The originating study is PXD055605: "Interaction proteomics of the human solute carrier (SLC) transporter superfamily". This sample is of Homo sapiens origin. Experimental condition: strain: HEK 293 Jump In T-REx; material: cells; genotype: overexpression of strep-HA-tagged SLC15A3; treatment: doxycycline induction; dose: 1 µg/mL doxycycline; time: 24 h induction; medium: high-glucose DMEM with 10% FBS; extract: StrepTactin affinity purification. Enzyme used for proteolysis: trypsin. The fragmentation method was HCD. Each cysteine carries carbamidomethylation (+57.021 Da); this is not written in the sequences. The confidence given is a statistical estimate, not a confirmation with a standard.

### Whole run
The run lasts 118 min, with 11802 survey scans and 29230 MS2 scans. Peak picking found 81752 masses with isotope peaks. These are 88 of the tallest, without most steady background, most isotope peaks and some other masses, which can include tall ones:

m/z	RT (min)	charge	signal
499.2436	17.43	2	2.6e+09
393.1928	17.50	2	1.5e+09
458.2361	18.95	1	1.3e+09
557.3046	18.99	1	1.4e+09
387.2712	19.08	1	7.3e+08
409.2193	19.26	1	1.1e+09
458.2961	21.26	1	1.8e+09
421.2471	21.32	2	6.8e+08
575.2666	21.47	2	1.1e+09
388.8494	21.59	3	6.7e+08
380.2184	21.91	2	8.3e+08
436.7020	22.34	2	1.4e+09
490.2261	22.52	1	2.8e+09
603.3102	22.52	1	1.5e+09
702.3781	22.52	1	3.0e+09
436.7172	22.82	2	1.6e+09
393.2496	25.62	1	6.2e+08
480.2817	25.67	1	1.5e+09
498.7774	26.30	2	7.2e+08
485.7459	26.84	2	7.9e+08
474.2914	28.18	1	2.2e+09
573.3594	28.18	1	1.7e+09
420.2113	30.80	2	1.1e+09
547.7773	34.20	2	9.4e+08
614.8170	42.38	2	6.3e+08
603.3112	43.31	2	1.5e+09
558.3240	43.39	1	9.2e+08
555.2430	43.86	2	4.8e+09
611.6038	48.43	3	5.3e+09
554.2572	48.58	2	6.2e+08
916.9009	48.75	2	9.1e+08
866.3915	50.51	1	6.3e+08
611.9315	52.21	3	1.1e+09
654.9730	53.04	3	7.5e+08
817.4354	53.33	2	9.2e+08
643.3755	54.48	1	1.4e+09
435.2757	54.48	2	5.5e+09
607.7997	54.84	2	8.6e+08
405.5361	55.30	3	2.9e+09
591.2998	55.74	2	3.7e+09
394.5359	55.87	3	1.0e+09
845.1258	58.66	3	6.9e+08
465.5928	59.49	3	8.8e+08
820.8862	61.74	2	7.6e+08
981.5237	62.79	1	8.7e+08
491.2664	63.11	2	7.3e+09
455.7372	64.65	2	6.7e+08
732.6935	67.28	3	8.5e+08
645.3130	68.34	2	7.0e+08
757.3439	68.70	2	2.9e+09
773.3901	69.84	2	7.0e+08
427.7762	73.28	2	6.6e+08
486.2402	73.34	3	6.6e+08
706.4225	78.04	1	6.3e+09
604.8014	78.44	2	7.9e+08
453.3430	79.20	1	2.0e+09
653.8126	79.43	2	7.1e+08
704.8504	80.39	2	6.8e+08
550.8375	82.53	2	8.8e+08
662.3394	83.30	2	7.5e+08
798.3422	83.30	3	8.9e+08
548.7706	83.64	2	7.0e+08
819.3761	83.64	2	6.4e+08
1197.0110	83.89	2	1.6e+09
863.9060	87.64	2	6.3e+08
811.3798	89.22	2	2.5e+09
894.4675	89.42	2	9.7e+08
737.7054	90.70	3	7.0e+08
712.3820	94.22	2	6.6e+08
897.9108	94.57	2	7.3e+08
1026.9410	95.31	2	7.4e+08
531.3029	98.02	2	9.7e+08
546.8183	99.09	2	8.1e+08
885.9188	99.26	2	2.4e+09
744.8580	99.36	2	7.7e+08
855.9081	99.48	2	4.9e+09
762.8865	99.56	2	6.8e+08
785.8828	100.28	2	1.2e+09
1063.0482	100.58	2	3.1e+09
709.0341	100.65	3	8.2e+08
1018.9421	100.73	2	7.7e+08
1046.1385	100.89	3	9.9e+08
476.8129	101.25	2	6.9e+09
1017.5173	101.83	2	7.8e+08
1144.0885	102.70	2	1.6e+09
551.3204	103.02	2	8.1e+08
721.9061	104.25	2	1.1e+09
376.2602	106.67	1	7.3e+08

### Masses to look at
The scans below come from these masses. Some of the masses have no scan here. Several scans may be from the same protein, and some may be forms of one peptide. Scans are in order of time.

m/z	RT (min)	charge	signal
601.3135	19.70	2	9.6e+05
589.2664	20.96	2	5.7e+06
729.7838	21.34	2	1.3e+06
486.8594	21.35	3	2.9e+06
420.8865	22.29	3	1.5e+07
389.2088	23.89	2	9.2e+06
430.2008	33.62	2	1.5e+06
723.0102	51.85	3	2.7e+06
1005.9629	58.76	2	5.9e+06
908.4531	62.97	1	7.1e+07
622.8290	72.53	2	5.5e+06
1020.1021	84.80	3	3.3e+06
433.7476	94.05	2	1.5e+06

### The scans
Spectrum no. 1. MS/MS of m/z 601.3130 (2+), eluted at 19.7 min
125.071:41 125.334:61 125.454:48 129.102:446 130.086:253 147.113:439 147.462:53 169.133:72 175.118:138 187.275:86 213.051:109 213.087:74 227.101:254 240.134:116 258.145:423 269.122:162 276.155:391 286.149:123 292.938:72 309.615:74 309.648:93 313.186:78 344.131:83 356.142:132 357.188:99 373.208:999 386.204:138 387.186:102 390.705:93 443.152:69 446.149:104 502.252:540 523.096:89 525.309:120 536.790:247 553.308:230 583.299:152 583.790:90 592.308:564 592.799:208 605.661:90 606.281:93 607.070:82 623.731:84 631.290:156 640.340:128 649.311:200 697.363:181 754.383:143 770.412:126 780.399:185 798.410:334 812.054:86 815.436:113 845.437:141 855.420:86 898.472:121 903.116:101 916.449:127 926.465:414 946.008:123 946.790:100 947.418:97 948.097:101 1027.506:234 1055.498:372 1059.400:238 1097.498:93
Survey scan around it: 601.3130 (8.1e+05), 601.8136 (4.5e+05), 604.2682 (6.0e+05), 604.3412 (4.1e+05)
Proposed peptide: ERAPVSGTQEK (confident, 99%)
Source protein: RAF proto-oncogene serine/threonine-protein kinase (RAF1, P04049)
What each peak is:
| m/z | ion |
|---|---|
| 147.113 | y1 |
| 276.155 | y2 |
| 649.311 | y6 |
| 845.437 | y8 |
| 536.790 | y10^2+ |
| 286.149 | b2 |
| 357.188 | b3 |
| 553.308 | b5 |
| 640.340 | b6 |
| 697.363 | b7 |
| 798.410 | b8 |
| 926.465 | b9 |
| 129.102 | y1-H2O |
| 130.086 | y1-NH3 |
| 258.145 | y2-H2O |
| 386.204 | y3-H2O |
| 387.186 | y3-NH3 |
| 269.122 | b2-NH3 |
| 780.399 | b8-H2O |
| 390.705 | b8-H2O^2+ |
| 770.412 | a8 |
| 898.472 | a9 |
| 592.308 | parent-H2O^2+ |
| 592.799 | parent-NH3^2+ |

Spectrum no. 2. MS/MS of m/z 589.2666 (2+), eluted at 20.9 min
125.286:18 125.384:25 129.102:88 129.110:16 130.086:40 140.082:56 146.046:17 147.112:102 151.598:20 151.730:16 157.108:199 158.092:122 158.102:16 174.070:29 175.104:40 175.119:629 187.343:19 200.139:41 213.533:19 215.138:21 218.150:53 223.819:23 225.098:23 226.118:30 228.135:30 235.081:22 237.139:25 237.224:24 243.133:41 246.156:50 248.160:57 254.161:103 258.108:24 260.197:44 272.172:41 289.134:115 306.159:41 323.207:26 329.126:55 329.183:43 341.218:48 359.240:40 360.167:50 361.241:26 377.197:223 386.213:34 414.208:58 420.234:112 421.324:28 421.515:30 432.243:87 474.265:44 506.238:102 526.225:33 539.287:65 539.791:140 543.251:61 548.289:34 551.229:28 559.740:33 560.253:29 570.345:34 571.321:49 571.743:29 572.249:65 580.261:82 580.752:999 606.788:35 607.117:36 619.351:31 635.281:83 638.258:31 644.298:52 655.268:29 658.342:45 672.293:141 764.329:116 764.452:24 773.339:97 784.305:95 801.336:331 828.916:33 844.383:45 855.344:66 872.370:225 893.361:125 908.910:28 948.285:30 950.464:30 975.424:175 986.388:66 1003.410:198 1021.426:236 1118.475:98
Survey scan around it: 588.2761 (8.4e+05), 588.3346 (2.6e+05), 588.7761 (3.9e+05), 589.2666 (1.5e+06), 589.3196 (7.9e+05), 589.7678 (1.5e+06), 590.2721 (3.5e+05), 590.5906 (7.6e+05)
Proposed peptide: RQEEEEAMR (confident, 99%)
Source protein: YTH domain-containing family protein 3 (YTHDF3, Q7Z739)
What each peak is:
| m/z | ion |
|---|---|
| 175.119 | y1 |
| 306.159 | y2 |
| 377.197 | y3 |
| 506.238 | y4 |
| 635.281 | y5 |
| 764.329 | y6 |
| 893.361 | y7 |
| 1021.426 | y8 |
| 414.208 | b3 |
| 543.251 | b4 |
| 672.293 | b5 |
| 801.336 | b6 |
| 872.370 | b7 |
| 1003.410 | b8 |
| 157.108 | y1-H2O |
| 158.092 | y1-NH3 |
| 289.134 | y2-NH3 |
| 360.167 | y3-NH3 |
| 526.225 | b4-NH3 |
| 655.268 | b5-NH3 |
| 784.305 | b6-NH3 |
| 855.344 | b7-NH3 |
| 986.388 | b8-NH3 |
| 386.213 | a3 |
| 644.298 | a5 |
| 773.339 | a6 |
| 844.383 | a7 |
| 975.424 | a8 |
| 580.261 | parent-H2O^2+ |
| 580.752 | parent-NH3^2+ |
| 258.108 | int. QE |

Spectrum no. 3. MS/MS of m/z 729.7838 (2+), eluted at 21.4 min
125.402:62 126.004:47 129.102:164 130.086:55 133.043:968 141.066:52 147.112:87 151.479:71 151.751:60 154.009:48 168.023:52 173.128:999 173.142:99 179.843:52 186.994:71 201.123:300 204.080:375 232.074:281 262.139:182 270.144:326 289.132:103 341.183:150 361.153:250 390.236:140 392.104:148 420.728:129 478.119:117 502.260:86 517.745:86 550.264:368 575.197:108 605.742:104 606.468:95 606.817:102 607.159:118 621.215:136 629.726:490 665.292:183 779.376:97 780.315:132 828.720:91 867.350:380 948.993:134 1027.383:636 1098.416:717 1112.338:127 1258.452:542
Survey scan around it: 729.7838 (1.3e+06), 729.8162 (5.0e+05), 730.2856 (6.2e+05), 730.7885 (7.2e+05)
Proposed peptide: SLCACSDDCKDK (confident, 99%)
Source protein: Ectonucleotide pyrophosphatase/phosphodiesterase family member 1 (ENPP1, P22413)
What each peak is:
| m/z | ion |
|---|---|
| 147.112 | y1 |
| 262.139 | y2 |
| 390.236 | y3 |
| 550.264 | y4 |
| 665.292 | y5 |
| 780.315 | y6 |
| 867.350 | y7 |
| 1027.383 | y8 |
| 1098.416 | y9 |
| 1258.452 | y10 |
| 629.726 | y10^2+ |
| 201.123 | b2 |
| 361.153 | b3 |
| 129.102 | y1-H2O |
| 130.086 | y1-NH3 |
| 621.215 | y10-NH3^2+ |
| 173.128 | a2 |
| 204.080 | int. CA-CO |
| 232.074 | int. CA |
| 289.132 | int. CK |
| 392.104 | int. CAC |
| 478.119 | int. CSDD |
| 133.043 | Imm-C(cam) |

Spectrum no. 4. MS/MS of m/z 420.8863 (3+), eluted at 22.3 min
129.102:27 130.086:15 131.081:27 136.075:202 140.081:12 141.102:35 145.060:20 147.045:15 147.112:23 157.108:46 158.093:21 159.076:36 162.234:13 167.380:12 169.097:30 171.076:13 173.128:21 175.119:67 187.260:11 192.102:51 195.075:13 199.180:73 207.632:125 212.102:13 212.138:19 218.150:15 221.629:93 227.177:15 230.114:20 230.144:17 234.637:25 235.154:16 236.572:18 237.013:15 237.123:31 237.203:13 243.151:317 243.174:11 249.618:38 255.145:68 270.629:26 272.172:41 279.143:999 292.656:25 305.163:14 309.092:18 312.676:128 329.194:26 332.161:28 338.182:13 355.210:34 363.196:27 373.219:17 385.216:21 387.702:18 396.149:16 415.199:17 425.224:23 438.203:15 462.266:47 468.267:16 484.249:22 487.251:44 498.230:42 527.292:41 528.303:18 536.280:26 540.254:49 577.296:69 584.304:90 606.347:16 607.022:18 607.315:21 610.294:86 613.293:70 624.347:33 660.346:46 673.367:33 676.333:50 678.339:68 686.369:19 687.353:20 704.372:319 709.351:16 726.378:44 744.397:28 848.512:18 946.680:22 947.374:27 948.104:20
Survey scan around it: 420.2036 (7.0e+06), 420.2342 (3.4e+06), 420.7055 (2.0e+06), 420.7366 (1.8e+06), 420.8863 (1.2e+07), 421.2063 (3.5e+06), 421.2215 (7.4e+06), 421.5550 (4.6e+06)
Proposed peptide: RREDPAYTPR (confident, 99%)
Source protein: R3H domain-containing protein 4 (R3HDM4, Q96D70)
What each peak is:
| m/z | ion |
|---|---|
| 175.119 | y1 |
| 272.172 | y2 |
| 373.219 | y3 |
| 536.280 | y4 |
| 607.315 | y5 |
| 704.372 | y6 |
| 157.108 | b2^2+ |
| 221.629 | b3^2+ |
| 279.143 | b4^2+ |
| 158.093 | y1-NH3 |
| 255.145 | y2-NH3 |
| 355.210 | y3-H2O |
| 686.369 | y6-H2O |
| 687.353 | y6-NH3 |
| 425.224 | b3-NH3 |
| 540.254 | b4-NH3 |
| 270.629 | b4-NH3^2+ |
| 141.102 | int. PA-CO |
| 169.097 | int. PA |
| 332.161 | int. PAY |
| 498.230 | int. REDP |
| 136.075 | Imm-Y |

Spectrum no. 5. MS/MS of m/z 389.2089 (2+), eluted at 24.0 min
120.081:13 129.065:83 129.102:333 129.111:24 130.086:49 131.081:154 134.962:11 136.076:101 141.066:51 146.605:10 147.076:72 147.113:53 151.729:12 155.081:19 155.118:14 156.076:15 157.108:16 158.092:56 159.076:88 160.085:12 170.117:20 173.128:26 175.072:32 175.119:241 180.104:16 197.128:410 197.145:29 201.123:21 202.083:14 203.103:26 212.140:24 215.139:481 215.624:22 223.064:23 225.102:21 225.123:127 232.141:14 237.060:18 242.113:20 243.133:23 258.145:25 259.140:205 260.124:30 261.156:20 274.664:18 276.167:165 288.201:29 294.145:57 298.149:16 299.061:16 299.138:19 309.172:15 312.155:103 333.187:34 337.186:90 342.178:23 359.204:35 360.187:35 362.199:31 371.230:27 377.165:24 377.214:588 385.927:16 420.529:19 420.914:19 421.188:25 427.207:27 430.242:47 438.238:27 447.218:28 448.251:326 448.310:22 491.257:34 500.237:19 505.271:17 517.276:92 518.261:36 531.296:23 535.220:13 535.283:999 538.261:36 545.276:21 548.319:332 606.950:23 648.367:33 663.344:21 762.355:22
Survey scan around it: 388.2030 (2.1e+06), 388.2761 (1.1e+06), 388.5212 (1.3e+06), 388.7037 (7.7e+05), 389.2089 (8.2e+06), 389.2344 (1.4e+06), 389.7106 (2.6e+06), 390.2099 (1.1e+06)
Proposed peptide: ELSATTR (confident, 99%)
Source protein: Solute carrier family 35 member F6 (SLC35F6, Q8N357)
What each peak is:
| m/z | ion |
|---|---|
| 175.119 | y1 |
| 276.167 | y2 |
| 377.214 | y3 |
| 448.251 | y4 |
| 535.283 | y5 |
| 648.367 | y6 |
| 243.133 | b2 |
| 157.108 | y1-H2O |
| 158.092 | y1-NH3 |
| 259.140 | y2-NH3 |
| 359.204 | y3-H2O |
| 360.187 | y3-NH3 |
| 430.242 | y4-H2O |
| 215.624 | y4-H2O^2+ |
| 517.276 | y5-H2O |
| 518.261 | y5-NH3 |
| 225.123 | b2-H2O |
| 312.155 | b3-H2O |
| 215.139 | a2 |
| 131.081 | int. SA-CO |
| 141.066 | int. SA-H2O |
| 159.076 | int. SA |
| 173.128 | int. LS-CO |
| 201.123 | int. LS |
| 203.103 | int. TT |
| 242.113 | int. SAT-H2O |
| 260.124 | int. SAT |

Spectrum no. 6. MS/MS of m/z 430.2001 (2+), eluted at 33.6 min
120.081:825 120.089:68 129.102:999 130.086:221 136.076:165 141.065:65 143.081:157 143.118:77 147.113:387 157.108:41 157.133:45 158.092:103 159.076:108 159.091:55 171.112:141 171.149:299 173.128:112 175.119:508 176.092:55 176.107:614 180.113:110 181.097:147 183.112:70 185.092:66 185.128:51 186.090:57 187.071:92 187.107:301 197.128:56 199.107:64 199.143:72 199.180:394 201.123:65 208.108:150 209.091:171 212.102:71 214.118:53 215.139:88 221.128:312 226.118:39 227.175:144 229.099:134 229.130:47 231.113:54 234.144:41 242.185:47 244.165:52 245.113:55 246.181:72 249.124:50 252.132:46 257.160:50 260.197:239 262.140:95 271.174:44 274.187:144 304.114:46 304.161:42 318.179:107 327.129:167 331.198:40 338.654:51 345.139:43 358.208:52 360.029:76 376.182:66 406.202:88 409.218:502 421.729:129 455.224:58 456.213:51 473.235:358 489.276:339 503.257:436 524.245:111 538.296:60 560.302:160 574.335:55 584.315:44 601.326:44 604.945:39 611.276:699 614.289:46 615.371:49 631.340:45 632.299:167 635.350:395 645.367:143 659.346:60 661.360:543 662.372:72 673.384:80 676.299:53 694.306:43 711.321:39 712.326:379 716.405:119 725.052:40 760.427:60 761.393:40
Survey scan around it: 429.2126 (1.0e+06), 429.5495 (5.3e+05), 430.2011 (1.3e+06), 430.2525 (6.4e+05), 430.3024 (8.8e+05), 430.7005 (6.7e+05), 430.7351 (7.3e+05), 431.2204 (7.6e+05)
Proposed peptide: FTSDYAR (confident, 99%)
Source protein: Neuropilin-2 (NRP2, O60462) (or a close relative)
What each peak is:
| m/z | ion |
|---|---|
| 175.119 | y1 |
| 409.218 | y3 |
| 524.245 | y4 |
| 611.276 | y5 |
| 712.326 | y6 |
| 249.124 | b2 |
| 157.108 | y1-H2O |
| 158.092 | y1-NH3 |
| 229.130 | y2-NH3 |
| 231.113 | b2-H2O |
| 221.128 | a2 |
| 304.114 | int. TSD |
| 120.081 | Imm-F |
| 136.076 | Imm-Y |

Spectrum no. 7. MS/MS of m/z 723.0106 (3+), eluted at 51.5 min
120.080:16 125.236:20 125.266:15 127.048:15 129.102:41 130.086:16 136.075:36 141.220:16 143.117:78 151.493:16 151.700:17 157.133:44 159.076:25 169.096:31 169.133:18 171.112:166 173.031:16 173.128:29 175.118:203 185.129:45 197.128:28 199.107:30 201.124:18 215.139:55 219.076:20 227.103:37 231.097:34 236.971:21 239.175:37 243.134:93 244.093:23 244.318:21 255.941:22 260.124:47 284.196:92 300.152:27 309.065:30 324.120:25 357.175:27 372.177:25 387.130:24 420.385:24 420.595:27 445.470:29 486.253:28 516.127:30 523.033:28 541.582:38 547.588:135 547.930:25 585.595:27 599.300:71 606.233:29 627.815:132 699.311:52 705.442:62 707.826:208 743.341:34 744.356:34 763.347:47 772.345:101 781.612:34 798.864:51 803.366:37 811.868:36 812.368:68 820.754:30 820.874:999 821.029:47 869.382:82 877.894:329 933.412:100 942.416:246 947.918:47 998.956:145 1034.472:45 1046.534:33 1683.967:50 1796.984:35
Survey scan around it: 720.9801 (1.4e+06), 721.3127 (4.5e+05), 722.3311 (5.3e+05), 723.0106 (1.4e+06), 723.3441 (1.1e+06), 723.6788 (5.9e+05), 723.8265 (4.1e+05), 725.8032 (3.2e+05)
Proposed peptide: VALENPECGPEAAEGTPGGRR (confident, 99%)
Source protein: R3H domain-containing protein 4 (R3HDM4, Q96D70)
What each peak is:
| m/z | ion |
|---|---|
| 175.118 | y1 |
| 486.253 | y10^2+ |
| 599.300 | y12^2+ |
| 627.815 | y13^2+ |
| 707.826 | y14^2+ |
| 772.345 | y15^2+ |
| 820.874 | y16^2+ |
| 877.894 | y17^2+ |
| 942.416 | y18^2+ |
| 998.956 | y19^2+ |
| 1034.472 | y20^2+ |
| 171.112 | b2 |
| 284.196 | b3 |
| 699.311 | y14-NH3^2+ |
| 763.347 | y15-H2O^2+ |
| 811.868 | y16-H2O^2+ |
| 869.382 | y17-NH3^2+ |
| 933.412 | y18-H2O^2+ |
| 143.117 | a2 |
| 157.133 | int. AL-CO |
| 159.076 | int. GT |
| 185.129 | int. AL |
| 199.107 | int. TP |
| 215.139 | int. LE-CO |
| 227.103 | int. PE |
| 243.134 | int. LE |
| 244.093 | int. EN |
| 357.175 | int. LEN |
| 387.130 | int. PEC |
| 812.368 | y16-H2O^2+ isotope |

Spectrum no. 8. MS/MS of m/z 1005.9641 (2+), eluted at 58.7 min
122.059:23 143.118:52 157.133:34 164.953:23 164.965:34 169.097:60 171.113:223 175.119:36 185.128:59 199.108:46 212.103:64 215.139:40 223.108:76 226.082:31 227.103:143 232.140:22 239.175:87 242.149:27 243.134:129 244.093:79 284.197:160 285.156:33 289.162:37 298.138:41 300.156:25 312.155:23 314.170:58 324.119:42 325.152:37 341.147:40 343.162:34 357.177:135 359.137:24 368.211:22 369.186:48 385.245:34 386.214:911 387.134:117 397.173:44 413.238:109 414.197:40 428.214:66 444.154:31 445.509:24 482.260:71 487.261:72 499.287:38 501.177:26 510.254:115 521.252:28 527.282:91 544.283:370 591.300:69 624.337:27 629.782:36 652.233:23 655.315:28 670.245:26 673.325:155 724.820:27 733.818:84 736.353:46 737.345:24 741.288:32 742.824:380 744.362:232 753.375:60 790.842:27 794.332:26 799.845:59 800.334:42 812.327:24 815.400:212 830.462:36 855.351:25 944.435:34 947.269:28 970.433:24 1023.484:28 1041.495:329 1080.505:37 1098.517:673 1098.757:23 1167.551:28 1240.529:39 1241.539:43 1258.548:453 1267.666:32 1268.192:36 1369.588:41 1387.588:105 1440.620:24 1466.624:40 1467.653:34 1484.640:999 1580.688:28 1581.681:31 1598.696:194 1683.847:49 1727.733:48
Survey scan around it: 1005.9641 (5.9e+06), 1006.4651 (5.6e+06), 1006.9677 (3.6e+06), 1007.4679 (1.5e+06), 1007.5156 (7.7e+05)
Compared with scan 7, this peptide measures about 156.10 Da lighter. Recurring here: scan 7's b2, b3 and y1. Moved by the same mass, divided by the ion's charge: that scan's y12^2+ to 521.252 (y11^2+ here), y14^2+ to 629.782 (y13^2+ here), y16^2+ to 742.824 (y15^2+ here), y17^2+ to 799.845 (y16^2+ here).
Proposed peptide: VALENPECGPEAAEGTPGGR (confident, 99%)
Source protein: R3H domain-containing protein 4 (R3HDM4, Q96D70)
What each peak is:
| m/z | ion |
|---|---|
| 175.119 | y1 |
| 232.140 | y2 |
| 289.162 | y3 |
| 386.214 | y4 |
| 487.261 | y5 |
| 544.283 | y6 |
| 673.325 | y7 |
| 744.362 | y8 |
| 815.400 | y9 |
| 944.435 | y10 |
| 1041.495 | y11 |
| 521.252 | y11^2+ |
| 1098.517 | y12 |
| 1258.548 | y13 |
| 629.782 | y13^2+ |
| 1387.588 | y14 |
| 1484.640 | y15 |
| 742.824 | y15^2+ |
| 1598.696 | y16 |
| 799.845 | y16^2+ |
| 1727.733 | y17 |
| 171.113 | b2 |
| 284.197 | b3 |
| 413.238 | b4 |
| 527.282 | b5 |
| 624.337 | b6 |
| 753.375 | b7 |
| 970.433 | b9 |
| 1467.653 | b14 |
| 369.186 | y4-NH3 |
| 655.315 | y7-H2O |
| 1023.484 | y11-H2O |
| 1080.505 | y12-H2O |
| 1240.529 | y13-H2O |
| 1369.588 | y14-H2O |
| 1466.624 | y15-H2O |
| 733.818 | y15-H2O^2+ |
| 790.842 | y16-H2O^2+ |
| 510.254 | b5-NH3 |
| 736.353 | b7-NH3 |
| 143.118 | a2 |
| 385.245 | a4 |
| 499.287 | a5 |
| 157.133 | int. AL-CO |
| 185.128 | int. AL |
| 199.108 | int. TP |
| 212.103 | int. NP |
| 215.139 | int. LE-CO |
| 226.082 | int. EN-H2O |
| 227.103 | int. PE |
| 243.134 | int. LE |
| 244.093 | int. EN |
| 298.138 | int. PEA |
| 314.170 | int. ALE |
| 341.147 | int. ENP |
| 357.177 | int. LEN |
| 387.134 | int. PEC |
| 428.214 | int. ALEN |
| 444.154 | int. PECG |
| 501.177 | int. NPEC |
| 670.245 | int. PECGPE |
| 1241.539 | y13-H2O isotope |

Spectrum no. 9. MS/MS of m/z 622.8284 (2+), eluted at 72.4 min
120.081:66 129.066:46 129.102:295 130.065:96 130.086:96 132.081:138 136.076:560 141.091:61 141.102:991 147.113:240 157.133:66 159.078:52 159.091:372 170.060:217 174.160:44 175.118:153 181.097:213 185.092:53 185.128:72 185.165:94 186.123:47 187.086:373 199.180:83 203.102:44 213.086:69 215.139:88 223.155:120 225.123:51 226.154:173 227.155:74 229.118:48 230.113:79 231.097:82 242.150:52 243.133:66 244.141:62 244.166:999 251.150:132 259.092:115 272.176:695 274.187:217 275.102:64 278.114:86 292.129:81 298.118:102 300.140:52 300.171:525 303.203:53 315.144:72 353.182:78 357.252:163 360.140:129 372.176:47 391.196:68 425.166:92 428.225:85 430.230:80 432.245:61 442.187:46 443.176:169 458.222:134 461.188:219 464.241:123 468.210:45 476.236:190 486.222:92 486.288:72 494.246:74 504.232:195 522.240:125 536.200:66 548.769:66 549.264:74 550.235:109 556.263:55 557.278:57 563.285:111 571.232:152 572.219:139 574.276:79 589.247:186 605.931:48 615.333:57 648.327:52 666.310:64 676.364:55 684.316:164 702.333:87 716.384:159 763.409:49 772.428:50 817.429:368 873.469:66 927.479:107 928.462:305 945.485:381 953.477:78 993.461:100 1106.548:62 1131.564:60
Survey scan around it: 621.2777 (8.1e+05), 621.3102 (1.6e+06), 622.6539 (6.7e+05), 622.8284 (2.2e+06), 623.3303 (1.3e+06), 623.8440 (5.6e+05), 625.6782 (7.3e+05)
Proposed peptide: LWQTTEEIPK (confident, 99%)
Source protein: Large ribosomal subunit protein mL37 (MRPL37, Q9BZE1)
What each peak is:
| m/z | ion |
|---|---|
| 147.113 | y1 |
| 244.166 | y2 |
| 357.252 | y3 |
| 486.288 | y4 |
| 615.333 | y5 |
| 716.384 | y6 |
| 817.429 | y7 |
| 945.485 | y8 |
| 1131.564 | y9 |
| 300.171 | b2 |
| 428.225 | b3 |
| 129.102 | y1-H2O |
| 130.086 | y1-NH3 |
| 226.154 | y2-H2O |
| 927.479 | y8-H2O |
| 928.462 | y8-NH3 |
| 464.241 | y8-H2O^2+ |
| 557.278 | y9-H2O^2+ |
| 272.176 | a2 |
| 360.140 | int. TEE |
| 372.176 | int. EEI |
| 461.188 | int. TTEE |
| 159.091 | Imm-W |

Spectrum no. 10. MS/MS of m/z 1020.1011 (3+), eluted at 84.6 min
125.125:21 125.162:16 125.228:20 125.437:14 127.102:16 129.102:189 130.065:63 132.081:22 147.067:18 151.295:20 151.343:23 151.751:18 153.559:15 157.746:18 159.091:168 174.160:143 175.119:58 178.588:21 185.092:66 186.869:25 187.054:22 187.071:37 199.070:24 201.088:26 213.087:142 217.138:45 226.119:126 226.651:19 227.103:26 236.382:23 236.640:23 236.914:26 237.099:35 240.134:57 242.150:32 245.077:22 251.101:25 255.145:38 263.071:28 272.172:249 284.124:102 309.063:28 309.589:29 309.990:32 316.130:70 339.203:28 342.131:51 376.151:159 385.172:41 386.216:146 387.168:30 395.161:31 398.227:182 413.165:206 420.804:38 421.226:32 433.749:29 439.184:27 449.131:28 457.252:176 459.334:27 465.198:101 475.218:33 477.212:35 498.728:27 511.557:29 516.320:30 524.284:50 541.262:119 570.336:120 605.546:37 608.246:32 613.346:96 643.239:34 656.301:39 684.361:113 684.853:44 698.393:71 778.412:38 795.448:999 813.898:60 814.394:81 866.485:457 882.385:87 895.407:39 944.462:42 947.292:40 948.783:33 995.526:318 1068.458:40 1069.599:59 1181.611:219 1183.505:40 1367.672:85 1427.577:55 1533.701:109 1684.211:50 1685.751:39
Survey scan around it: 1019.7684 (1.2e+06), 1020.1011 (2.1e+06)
Proposed peptide: unknown

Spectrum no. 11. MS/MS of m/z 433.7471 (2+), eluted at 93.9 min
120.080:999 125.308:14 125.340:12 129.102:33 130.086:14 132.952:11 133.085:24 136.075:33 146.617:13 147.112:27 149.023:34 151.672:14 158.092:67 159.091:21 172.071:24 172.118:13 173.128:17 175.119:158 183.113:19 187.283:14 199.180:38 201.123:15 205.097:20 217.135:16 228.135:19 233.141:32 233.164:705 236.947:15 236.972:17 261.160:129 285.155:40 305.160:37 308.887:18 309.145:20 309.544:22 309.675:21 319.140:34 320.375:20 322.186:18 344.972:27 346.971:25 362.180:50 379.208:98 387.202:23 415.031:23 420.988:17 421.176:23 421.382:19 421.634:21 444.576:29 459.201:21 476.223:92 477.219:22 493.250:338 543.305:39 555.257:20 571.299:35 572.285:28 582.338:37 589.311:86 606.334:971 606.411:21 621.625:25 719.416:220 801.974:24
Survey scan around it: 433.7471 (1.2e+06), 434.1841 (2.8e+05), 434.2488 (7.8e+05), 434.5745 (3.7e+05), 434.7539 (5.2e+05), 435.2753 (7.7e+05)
Proposed peptide: FLLNGFR (confident, 99%)
Source protein: RAF proto-oncogene serine/threonine-protein kinase (RAF1, P04049)
What each peak is:
| m/z | ion |
|---|---|
| 175.119 | y1 |
| 322.186 | y2 |
| 379.208 | y3 |
| 493.250 | y4 |
| 606.334 | y5 |
| 719.416 | y6 |
| 261.160 | b2 |
| 158.092 | y1-NH3 |
| 305.160 | y2-NH3 |
| 362.180 | y3-NH3 |
| 476.223 | y4-NH3 |
| 589.311 | y5-NH3 |
| 233.164 | a2 |
| 172.071 | int. NG |
| 205.097 | int. GF |
| 228.135 | int. LN |
| 285.155 | int. LNG |
| 319.140 | int. NGF |
| 120.080 | Imm-F |

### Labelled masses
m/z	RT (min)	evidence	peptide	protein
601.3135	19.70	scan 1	ERAPVSGTQEK	RAF1
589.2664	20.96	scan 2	RQEEEEAMR	YTHDF3
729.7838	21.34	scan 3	SLCACSDDCKDK	ENPP1
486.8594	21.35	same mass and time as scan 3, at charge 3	SLCACSDDCKDK	ENPP1
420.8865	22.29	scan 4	RREDPAYTPR	R3HDM4
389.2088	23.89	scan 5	ELSATTR	SLC35F6
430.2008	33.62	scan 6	FTSDYAR	NRP2 (or a close relative)
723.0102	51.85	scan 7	VALENPECGPEAAEGTPGGRR	R3HDM4
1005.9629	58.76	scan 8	VALENPECGPEAAEGTPGGR	R3HDM4
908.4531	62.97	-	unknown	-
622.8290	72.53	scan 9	LWQTTEEIPK	MRPL37
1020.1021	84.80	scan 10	unknown	-
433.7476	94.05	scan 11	FLLNGFR	RAF1

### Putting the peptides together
- Scans 1 and 11: 2 peptides of RAF proto-oncogene serine/threonine-protein kinase (RAF1, P04049). These scans cover residues 158-164 and 317-327 of its 648 residues.
- Scans 4, 7 and 8: 3 peptides of R3H domain-containing protein 4 (R3HDM4, Q96D70). These scans cover residues 2-22 and 157-166 of its 268 residues.